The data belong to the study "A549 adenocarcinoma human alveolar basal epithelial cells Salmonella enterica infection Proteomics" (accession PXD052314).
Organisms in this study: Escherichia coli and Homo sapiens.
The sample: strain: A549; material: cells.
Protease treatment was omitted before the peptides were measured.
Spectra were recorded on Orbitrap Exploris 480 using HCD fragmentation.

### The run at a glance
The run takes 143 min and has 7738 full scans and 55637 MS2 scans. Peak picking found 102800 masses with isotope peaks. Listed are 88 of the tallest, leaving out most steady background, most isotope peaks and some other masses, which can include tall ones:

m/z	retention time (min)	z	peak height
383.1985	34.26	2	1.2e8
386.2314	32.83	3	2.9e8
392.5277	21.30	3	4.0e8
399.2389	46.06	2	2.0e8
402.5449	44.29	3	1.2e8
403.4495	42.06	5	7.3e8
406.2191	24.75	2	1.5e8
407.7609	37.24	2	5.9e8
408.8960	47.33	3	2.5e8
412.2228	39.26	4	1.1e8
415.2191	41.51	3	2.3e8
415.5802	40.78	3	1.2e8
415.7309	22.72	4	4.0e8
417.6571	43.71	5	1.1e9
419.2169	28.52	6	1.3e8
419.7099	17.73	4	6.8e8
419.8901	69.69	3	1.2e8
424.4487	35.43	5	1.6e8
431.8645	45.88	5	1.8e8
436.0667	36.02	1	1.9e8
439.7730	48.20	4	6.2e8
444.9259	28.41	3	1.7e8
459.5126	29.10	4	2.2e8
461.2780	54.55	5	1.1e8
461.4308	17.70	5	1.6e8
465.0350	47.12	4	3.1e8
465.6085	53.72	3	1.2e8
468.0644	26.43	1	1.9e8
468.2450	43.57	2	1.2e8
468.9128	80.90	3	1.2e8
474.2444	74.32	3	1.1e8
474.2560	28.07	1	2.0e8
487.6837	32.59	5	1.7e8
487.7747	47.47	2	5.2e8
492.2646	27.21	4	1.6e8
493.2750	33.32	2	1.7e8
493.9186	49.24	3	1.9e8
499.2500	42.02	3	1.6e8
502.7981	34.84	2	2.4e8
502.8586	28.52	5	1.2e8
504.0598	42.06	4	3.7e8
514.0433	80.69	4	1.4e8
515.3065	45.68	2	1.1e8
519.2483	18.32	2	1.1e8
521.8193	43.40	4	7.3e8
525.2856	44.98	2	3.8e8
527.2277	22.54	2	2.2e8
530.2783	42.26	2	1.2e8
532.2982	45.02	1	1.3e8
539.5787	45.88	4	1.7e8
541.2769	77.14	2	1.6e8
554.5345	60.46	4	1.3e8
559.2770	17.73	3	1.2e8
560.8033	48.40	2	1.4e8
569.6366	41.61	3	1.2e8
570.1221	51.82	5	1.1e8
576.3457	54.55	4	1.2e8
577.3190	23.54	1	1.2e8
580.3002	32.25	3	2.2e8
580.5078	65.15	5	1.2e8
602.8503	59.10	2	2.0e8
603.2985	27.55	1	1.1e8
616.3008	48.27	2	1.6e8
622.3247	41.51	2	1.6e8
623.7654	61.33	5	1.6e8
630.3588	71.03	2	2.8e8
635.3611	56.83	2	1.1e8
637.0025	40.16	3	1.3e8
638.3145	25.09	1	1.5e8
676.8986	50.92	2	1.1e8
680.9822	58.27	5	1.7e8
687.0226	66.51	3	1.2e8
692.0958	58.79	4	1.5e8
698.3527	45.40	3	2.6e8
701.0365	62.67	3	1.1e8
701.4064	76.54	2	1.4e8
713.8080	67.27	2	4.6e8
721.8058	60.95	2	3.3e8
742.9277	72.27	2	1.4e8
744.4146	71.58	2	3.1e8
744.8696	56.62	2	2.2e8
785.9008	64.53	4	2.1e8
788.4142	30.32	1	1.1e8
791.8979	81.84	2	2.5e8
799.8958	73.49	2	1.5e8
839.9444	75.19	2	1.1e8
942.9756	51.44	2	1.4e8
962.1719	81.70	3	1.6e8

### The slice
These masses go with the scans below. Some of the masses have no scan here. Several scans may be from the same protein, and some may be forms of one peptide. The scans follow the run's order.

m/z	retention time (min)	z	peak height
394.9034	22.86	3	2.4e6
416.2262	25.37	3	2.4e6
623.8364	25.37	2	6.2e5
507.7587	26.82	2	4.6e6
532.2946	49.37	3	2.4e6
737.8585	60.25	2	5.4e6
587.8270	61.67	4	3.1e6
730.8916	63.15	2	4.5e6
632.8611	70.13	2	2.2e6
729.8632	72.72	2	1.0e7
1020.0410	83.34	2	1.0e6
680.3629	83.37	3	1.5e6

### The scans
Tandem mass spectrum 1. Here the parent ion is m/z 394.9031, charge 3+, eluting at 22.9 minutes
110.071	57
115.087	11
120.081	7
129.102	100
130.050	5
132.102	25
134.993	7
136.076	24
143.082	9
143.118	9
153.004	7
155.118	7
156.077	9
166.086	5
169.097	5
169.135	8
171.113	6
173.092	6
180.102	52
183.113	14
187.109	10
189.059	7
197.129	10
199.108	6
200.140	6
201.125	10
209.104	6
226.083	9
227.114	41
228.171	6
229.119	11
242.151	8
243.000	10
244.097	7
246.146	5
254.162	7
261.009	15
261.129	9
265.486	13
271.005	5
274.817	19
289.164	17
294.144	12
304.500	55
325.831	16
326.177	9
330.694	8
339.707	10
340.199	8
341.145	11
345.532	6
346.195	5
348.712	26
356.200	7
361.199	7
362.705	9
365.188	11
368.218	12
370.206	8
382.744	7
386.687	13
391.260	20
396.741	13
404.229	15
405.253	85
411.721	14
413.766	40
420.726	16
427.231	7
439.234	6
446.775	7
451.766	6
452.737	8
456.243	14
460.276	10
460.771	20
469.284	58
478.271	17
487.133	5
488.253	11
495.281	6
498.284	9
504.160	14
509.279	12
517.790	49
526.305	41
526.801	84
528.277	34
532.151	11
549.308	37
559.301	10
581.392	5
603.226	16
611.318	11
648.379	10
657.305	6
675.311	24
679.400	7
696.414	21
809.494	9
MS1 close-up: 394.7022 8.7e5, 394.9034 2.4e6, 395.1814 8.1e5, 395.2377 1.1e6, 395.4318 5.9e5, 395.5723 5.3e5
Likeliest peptide: KRKPADLQNL
Confidence in the match: 99%
Annotated peaks:
mz,ion
132.102,y1+
229.119,y2-NH3+
246.146,y2+
339.707,b6-H2O++
340.199,b6-NH3++
348.712,b6++
396.741,b7-NH3++
405.253,b7++
460.276,b8-H2O++
460.771,b8-NH3++
469.284,b8++
517.790,b9-NH3++
526.305,b9++
581.392,b5+
696.414,b6+
809.494,b7+

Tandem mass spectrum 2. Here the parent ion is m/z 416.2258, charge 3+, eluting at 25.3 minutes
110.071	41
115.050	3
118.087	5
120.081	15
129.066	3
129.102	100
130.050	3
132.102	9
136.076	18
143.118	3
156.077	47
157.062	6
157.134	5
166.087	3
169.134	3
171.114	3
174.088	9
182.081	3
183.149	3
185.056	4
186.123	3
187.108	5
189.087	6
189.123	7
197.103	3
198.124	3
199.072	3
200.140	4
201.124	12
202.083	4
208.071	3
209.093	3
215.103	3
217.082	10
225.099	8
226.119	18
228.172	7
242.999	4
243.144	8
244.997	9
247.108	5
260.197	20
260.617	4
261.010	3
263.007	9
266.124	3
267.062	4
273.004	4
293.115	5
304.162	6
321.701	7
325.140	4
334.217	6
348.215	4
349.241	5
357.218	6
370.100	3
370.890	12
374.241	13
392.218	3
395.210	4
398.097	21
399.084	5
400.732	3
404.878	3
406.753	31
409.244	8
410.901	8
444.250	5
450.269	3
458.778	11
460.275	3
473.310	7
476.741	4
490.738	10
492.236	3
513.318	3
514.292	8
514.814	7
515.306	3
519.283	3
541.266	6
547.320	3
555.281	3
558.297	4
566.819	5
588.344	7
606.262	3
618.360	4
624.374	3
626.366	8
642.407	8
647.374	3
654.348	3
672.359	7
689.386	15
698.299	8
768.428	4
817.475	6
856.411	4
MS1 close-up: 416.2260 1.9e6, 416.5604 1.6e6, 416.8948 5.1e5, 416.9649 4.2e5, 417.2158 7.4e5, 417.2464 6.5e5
Likeliest peptide: NSEVKTDVNKI
Confidence in the match: 99%
Annotated peaks:
mz,ion
132.102,y1+
174.088,a2+
185.056,b2-NH3+
202.083,b2+
260.197,y2+
357.218,y3-NH3+
374.241,y3+
400.732,y7-NH3++
409.244,y7++
444.250,int. SEVK
450.269,y8-NH3++
458.778,y8++
473.310,y4+
514.292,y9-H2O++
541.266,b5-NH3+
558.297,b5+
566.819,y10++
588.344,y5+
672.359,y6-NH3+
689.386,y6+
817.475,y7+
856.411,b8-NH3+

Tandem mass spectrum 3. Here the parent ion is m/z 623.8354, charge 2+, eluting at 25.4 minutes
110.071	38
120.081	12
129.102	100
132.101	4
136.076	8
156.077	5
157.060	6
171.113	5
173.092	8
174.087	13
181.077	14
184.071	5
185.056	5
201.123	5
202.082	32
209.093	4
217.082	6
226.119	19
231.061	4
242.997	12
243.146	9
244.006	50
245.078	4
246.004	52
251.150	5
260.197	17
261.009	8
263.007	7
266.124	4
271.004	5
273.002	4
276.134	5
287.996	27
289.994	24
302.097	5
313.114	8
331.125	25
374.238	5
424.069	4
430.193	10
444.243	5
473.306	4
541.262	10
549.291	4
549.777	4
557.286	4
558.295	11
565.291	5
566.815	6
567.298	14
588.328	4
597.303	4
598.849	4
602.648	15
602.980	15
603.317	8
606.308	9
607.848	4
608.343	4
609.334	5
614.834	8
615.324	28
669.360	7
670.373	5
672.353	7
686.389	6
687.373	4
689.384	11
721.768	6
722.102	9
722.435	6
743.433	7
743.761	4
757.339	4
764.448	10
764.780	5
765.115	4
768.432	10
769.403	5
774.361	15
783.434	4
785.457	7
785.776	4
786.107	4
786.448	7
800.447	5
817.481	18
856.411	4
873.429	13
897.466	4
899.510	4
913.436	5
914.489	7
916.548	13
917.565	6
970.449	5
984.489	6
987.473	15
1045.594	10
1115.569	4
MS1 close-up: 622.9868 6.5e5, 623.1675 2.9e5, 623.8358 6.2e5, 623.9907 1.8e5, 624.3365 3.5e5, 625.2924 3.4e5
The same neutral mass as scan 2, at another charge and at about the same time. The peaks in common include that scan's b5+, y1+, y2+, y3+, y4+, y6+, y7+ and y10++.
Likeliest peptide: NSEVKTDVNKI
Confidence in the match: 99%
Annotated peaks:
mz,ion
132.101,y1+
174.087,a2+
184.071,b2-H2O+
185.056,b2-NH3+
202.082,b2+
260.197,y2+
313.114,b3-H2O+
331.125,b3+
374.238,y3+
430.193,b4+
444.243,int. SEVK
473.306,y4+
541.262,b5-NH3+
549.291,b10-H2O++
549.777,b10-NH3++
558.295,b5+
566.815,y10++
588.328,y5+
614.834,precursor-H2O++
615.324,precursor-NH3++
672.353,y6-NH3+
689.384,y6+
757.339,b7-NH3+
774.361,b7+
800.447,y7-NH3+
817.481,y7+
856.411,b8-NH3+
873.429,b8+
899.510,y8-NH3+
916.548,y8+
970.449,b9-NH3+
987.473,b9+
1045.594,y9+
1115.569,b10+

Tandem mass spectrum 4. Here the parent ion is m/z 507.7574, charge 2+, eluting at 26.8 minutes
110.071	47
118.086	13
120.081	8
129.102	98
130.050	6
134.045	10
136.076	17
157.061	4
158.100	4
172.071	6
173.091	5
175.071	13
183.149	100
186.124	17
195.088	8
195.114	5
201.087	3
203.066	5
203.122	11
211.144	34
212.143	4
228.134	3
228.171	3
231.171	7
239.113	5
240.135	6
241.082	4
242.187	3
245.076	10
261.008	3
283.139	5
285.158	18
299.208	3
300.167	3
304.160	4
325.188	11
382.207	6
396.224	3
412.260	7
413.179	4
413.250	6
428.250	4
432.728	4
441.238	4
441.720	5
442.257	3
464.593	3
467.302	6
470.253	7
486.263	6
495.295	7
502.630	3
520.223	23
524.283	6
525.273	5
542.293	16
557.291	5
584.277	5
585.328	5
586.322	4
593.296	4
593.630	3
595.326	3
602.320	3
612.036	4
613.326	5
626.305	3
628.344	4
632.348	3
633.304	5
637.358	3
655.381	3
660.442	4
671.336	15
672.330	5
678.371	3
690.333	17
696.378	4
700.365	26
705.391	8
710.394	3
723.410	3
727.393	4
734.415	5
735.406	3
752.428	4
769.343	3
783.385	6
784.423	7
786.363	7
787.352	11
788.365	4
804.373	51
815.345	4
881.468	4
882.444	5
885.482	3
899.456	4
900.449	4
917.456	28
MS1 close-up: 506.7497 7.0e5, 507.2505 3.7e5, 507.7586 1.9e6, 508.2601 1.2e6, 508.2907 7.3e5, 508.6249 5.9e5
Likeliest peptide: PLNGLKEED
Confidence in the match: 99%
Annotated peaks:
mz,ion
134.045,y1+
183.149,a2+
211.144,b2+
245.076,y2-H2O+
299.208,int. GLK
325.188,b3+
382.207,b4+
413.250,int. NGLK
428.250,int. GLKE
432.728,b8-NH3++
441.238,b8++
495.295,b5+
520.223,y4+
633.304,y5+
672.330,y6-H2O+
690.333,y6+
734.415,b7-H2O+
735.406,b7-NH3+
752.428,b7+
786.363,y7-H2O+
787.352,y7-NH3+
804.373,y7+
881.468,b8+
899.456,y8-H2O+
917.456,y8+

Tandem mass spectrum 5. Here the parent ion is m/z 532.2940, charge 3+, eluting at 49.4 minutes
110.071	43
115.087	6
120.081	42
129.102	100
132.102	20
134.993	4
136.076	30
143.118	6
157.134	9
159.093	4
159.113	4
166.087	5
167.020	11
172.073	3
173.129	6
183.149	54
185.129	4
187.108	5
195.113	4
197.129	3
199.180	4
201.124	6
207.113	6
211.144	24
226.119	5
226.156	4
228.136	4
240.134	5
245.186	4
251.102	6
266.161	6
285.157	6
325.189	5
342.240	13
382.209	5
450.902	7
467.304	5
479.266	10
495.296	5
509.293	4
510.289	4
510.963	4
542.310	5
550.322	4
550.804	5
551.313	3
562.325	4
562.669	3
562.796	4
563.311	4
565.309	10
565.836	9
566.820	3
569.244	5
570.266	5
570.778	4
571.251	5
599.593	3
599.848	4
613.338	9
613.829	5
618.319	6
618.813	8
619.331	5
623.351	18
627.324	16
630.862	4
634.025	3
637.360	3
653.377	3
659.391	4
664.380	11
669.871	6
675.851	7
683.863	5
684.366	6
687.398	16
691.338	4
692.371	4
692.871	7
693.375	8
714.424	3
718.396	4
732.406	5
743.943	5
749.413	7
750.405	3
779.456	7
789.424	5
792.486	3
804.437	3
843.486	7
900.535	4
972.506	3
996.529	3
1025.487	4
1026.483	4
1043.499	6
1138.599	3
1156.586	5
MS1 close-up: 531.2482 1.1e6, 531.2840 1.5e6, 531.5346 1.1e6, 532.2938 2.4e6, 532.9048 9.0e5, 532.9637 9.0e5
Compared with scan 4, this peptide measures about 580.36 Da heavier. Recurring here: scan 4's b2+, b3+, b4+ and b5+.
Likeliest peptide: PLNGLKEEDKEPLI
Confidence in the match: 99%
Annotated peaks:
mz,ion
132.102,y1+
183.149,a2+
211.144,b2+
245.186,y2+
285.157,int. LNG
325.189,b3+
342.240,y3+
382.209,b4+
495.296,b5+
618.319,b11-H2O++
618.813,b11-NH3++
627.324,b11++
675.851,b12++
683.863,y12-H2O++
684.366,y12-H2O++ iso1
692.871,y12++
693.375,y12++ iso1
749.413,y13++

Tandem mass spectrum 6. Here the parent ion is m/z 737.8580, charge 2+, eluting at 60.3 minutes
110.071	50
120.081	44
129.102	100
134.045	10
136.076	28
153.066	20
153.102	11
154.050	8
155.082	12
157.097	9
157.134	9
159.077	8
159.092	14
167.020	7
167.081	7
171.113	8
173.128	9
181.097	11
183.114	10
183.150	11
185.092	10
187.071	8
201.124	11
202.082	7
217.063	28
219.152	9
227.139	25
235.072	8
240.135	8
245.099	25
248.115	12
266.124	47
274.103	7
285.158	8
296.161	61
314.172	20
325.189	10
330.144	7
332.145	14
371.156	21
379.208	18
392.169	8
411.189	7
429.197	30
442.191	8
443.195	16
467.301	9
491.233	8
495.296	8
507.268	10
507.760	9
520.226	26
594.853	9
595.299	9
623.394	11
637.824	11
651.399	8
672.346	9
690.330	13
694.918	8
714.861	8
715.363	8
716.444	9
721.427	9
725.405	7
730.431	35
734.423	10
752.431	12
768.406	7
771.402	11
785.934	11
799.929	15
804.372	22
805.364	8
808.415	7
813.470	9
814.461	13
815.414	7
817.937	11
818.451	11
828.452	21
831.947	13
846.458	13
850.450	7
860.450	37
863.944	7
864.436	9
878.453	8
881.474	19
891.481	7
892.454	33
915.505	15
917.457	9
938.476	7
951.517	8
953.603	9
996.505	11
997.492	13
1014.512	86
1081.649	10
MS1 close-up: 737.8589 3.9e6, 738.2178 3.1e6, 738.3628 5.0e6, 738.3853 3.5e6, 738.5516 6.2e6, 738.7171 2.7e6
Compared with scan 4, the neutral mass is about 460.20 Da heavier. Recurring here: that scan's y1+, y4+, y6+, y7+ and y8+.
Likeliest peptide: (+42.01)-ALSM(+15.99)PLNGLKEED
Confidence in the match: 99%
Annotated peaks:
mz,ion
134.045,y1+
227.139,b2+
285.158,int. LNG
296.161,b3-H2O+
314.172,b3+
325.189,int. PLN
443.195,b4-H2O+
495.296,int. PLNGL
507.760,y9++
520.226,y4+
690.330,y6+
804.372,y7+
917.457,y8+
938.476,b9-NH3+
996.505,y9-H2O+
997.492,y9-NH3+
1014.512,y9+

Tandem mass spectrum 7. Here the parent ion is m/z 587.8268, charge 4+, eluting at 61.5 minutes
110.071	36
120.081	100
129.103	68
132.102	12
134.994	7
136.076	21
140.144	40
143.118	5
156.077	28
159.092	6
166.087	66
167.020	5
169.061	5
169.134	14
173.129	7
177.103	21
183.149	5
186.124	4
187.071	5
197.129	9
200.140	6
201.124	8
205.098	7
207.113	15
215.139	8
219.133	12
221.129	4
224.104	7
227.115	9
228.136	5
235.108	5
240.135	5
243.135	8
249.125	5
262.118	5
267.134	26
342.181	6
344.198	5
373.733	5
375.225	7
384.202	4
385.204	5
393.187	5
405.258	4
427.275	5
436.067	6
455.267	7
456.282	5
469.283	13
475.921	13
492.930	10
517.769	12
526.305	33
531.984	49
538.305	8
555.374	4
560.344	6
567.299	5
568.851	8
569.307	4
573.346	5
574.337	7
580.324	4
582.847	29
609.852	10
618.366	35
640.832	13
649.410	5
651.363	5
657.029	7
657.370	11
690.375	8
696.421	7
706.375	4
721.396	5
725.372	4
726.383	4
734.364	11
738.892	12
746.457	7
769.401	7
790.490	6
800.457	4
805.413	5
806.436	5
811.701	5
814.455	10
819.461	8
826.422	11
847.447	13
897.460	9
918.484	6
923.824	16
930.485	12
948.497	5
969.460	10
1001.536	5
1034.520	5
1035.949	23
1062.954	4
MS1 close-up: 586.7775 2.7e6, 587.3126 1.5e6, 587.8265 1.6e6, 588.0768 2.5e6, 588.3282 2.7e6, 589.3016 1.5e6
Relative to scan 1, the neutral mass is about 1165.59 Da heavier. Recurring here: that scan's b6+, b7++, b8++ and b9++.
Likeliest peptide: KRKPADLQNLAPGTHPPFITF
Confidence in the match: 99%
Annotated peaks:
mz,ion
110.071,H immonium
120.081,F immonium
166.087,y1+
249.125,y2-H2O+
267.134,y2+
342.181,int. PPF
393.187,int. PGTH
405.258,b7++
455.267,int. PPFI
469.283,b8++
526.305,b9++
574.337,b10-NH3++
582.847,b10++
609.852,b11-NH3++
618.366,b11++
657.029,b18+++
657.370,b18+++ iso1
696.421,b6+
706.375,y13++
721.396,y6+
814.455,b15++
Probable co-eluting peptide: EGTPVFVHAGPFANIAH (3+, m/z 588.63): y1+ 156.077, b2+ 187.071, y2+ 227.115, y7+ 769.401, y8+ 826.422, y9+ 897.460, y10+ 1034.520

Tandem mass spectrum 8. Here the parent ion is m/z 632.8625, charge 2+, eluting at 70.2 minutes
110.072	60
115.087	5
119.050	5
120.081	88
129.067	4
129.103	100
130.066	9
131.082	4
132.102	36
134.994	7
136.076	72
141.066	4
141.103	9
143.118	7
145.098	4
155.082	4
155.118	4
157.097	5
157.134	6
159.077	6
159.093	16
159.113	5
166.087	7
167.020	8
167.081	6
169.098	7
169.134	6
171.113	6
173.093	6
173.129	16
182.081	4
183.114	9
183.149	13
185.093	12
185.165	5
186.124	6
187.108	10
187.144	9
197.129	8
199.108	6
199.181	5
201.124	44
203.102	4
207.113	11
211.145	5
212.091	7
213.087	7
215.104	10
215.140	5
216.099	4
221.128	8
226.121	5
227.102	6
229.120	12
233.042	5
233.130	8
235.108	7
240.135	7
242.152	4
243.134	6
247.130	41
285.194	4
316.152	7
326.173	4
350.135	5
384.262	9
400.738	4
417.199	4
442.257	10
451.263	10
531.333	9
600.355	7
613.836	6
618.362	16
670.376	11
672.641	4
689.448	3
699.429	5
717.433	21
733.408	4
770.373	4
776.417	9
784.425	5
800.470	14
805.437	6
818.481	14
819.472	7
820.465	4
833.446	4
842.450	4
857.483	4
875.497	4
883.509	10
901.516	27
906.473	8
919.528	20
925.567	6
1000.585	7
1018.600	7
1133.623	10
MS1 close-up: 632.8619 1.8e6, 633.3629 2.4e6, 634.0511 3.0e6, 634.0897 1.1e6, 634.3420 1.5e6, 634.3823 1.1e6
Likeliest peptide: KGVVFSVTTVDL
Confidence in the match: 99%
Annotated peaks:
mz,ion
120.081,F immonium
132.102,y1+
169.098,b2-NH3+
186.124,b2+
229.120,y2-H2O+
247.130,y2+
285.194,b3+
316.152,int. TVD
384.262,b4+
400.738,b8-H2O++
417.199,int. TTVD
451.263,b9-H2O++
531.333,b5+
600.355,b6-H2O+
618.362,b6+
717.433,b7+
800.470,b8-H2O+
818.481,b8+
901.516,b9-H2O+
919.528,b9+
1000.585,b10-H2O+
1018.600,b10+
1133.623,b11+

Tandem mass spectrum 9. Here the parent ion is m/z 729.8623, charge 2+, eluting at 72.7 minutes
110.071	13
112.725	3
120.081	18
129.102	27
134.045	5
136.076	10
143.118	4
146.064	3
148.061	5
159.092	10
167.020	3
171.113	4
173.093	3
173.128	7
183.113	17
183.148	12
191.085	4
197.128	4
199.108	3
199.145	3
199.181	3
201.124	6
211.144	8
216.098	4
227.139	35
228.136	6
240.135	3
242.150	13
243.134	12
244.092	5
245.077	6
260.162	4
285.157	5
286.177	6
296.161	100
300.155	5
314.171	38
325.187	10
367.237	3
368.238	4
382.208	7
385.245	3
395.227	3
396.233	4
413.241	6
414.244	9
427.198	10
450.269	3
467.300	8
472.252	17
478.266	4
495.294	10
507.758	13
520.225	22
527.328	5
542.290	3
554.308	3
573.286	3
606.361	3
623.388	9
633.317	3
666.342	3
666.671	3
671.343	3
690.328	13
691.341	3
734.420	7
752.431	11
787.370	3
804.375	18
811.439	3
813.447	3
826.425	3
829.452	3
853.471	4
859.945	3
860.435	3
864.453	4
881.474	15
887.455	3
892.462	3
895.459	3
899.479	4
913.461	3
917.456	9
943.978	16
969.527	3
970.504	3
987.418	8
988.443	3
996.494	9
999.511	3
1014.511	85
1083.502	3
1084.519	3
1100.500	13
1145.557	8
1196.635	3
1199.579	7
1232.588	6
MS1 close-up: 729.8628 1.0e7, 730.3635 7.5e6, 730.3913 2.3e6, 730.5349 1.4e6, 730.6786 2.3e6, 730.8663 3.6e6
Relative to scan 6, this peptide measures about 15.99 Da lighter. Shared peaks include scan 6's b3+, y1+, y4+, y6+, y7+, y8+, y9+ and y9++.
Likeliest peptide: (+42.01)-ALSMPLNGLKEED
Confidence in the match: 99%
Annotated peaks:
mz,ion
134.045,y1+
143.118,int. GL-CO
171.113,int. GL
173.128,int. LS-CO
183.113,int. LS-H2O
183.148,int. PL-CO
199.145,a2+
201.124,int. LS
211.144,int. PL
227.139,b2+
228.136,int. LN
245.077,y2-H2O+
285.157,int. LNG
286.177,a3+
296.161,b3-H2O+
314.171,b3+
325.187,int. PLN
382.208,int. PLNG
427.198,b4-H2O+
495.294,int. PLNGL
507.758,y9++
520.225,y4+
623.388,int. PLNGLK
690.328,y6+
804.375,y7+
917.456,y8+
996.494,y9-H2O+
1014.511,y9+
1145.557,y10+
1196.635,b11+
1232.588,y11+

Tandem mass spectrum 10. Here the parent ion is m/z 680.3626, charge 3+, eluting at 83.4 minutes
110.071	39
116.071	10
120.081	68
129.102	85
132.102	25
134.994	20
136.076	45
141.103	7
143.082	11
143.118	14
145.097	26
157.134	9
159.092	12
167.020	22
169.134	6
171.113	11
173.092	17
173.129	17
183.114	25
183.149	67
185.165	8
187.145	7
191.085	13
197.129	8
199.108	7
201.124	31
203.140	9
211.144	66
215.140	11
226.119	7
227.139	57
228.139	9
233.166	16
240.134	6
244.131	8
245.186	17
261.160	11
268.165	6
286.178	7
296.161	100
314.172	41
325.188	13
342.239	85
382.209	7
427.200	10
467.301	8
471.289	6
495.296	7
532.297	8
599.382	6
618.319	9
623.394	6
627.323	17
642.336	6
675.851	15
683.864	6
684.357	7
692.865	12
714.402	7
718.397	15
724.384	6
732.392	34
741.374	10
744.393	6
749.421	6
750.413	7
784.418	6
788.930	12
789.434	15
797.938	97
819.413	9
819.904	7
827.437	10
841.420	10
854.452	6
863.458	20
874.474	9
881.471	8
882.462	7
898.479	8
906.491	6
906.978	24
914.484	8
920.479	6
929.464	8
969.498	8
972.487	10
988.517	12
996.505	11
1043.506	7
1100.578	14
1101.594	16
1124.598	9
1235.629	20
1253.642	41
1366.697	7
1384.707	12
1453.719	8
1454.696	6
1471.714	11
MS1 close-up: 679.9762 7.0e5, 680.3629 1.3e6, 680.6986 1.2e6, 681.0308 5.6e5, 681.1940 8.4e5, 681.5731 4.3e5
Compared with scan 9, the neutral mass is about 580.36 Da heavier. Recurring here: scan 9's b2+ and b3+. Shifted by that mass, divided by the ion's charge: that scan's y1+ to 714.402 (y6+ here), y4+ to 1100.578 (y9+ here), y9++ to 797.938 (y14++ here).
Likeliest peptide: (+42.01)-ALSMPLNGLKEEDKEPLI
Confidence in the match: 99%
Annotated peaks:
mz,ion
132.102,y1+
227.139,b2+
245.186,y2+
286.178,a3+
296.161,b3-H2O+
314.172,b3+
325.188,int. PLN
342.239,y3+
382.209,int. PLNG
427.200,b4-H2O+
471.289,y4+
495.296,int. PLNGL
599.382,y5+
683.864,y12-H2O++
684.357,y12-NH3++
692.865,y12++
714.402,y6+
749.421,y13++
788.930,y14-H2O++
789.434,y14-NH3++
797.938,y14++
854.452,y15-H2O++
863.458,y15++
906.978,y16++
972.487,y8+
1100.578,y9+

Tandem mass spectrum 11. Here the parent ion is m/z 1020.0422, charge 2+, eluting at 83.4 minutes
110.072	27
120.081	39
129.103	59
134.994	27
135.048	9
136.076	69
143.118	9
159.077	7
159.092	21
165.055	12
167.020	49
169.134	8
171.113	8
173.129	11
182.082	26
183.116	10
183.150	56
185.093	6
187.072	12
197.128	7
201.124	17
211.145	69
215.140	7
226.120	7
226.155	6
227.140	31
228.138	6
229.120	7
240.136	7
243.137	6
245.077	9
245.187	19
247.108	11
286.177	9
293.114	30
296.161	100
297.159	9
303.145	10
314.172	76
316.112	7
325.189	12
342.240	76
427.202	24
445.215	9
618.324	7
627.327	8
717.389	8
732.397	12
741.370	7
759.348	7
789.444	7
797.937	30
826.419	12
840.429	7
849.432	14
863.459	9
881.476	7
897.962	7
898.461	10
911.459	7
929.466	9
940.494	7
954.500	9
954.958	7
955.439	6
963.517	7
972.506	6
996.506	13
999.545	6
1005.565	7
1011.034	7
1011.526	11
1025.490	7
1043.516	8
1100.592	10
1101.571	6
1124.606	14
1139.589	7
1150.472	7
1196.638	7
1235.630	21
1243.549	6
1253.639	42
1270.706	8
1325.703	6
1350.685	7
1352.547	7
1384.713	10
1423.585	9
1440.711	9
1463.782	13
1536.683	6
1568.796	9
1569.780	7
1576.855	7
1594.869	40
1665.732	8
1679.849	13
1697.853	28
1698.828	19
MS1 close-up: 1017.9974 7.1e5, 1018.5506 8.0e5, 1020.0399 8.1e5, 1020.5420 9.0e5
The same neutral mass as scan 10, in a different charge state and at about the same time. Recurring here: scan 10's b2+, b3+, y2+, y3+, y8+, y9+, y14++ and y15++.
Likeliest peptide: (+42.01)-ALSMPLNGLKEEDKEPLI
Confidence in the match: 99%
Annotated peaks:
mz,ion
143.118,int. GL-CO
171.113,int. GL
173.129,int. LS-CO
183.116,int. LS-H2O
183.150,int. PL-CO
201.124,int. LS
211.145,int. PL
227.140,b2+
245.077,int. ED
245.187,y2+
286.177,a3+
296.161,b3-H2O+
314.172,b3+
325.189,int. PLN
342.240,y3+
427.202,b4-H2O+
445.215,b4+
627.327,y11-NH3++
797.937,y14++
826.419,b8+
840.429,b15-H2O++
849.432,b15++
863.459,y15++
897.962,b16++
898.461,y16-NH3++
954.500,b17++
963.517,y17++
972.506,y8+
1011.034,precursor-H2O++
1011.526,precursor-NH3++
1100.592,y9+
1196.638,b11+
1270.706,y11+
1325.703,b12+
1384.713,y12+
1440.711,b13+
1568.796,b14+
1576.855,y14-H2O+
1594.869,y14+
1679.849,b15-H2O+
1697.853,b15+

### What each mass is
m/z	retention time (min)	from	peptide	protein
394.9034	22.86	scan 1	KRKPADLQNL	CLIC4 (or a close relative)
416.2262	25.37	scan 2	NSEVKTDVNKI	CLIC4
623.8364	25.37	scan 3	NSEVKTDVNKI	CLIC4
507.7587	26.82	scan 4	PLNGLKEED	CLIC4
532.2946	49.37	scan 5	PLNGLKEEDKEPLI	CLIC4
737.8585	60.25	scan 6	(+42.01)-ALSM(+15.99)PLNGLKEED	CLIC4
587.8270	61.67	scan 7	KRKPADLQNLAPGTHPPFITF	CLIC4
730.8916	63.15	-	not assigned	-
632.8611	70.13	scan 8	KGVVFSVTTVDL	CLIC4
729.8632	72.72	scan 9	(+42.01)-ALSMPLNGLKEED	CLIC4
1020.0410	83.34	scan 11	(+42.01)-ALSMPLNGLKEEDKEPLI	CLIC4
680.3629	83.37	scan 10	(+42.01)-ALSMPLNGLKEEDKEPLI	CLIC4

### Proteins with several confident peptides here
- Scans 1, 2, 3, 4, 5, 6, 7, 8, 9, 10 and 11: 8 peptides of Chloride intracellular channel protein 4 (CLIC4, Q9Y696). These scans cover residues 2-19 and 48-91 of its 253 residues. 1 of the peptides could also come from a close relative.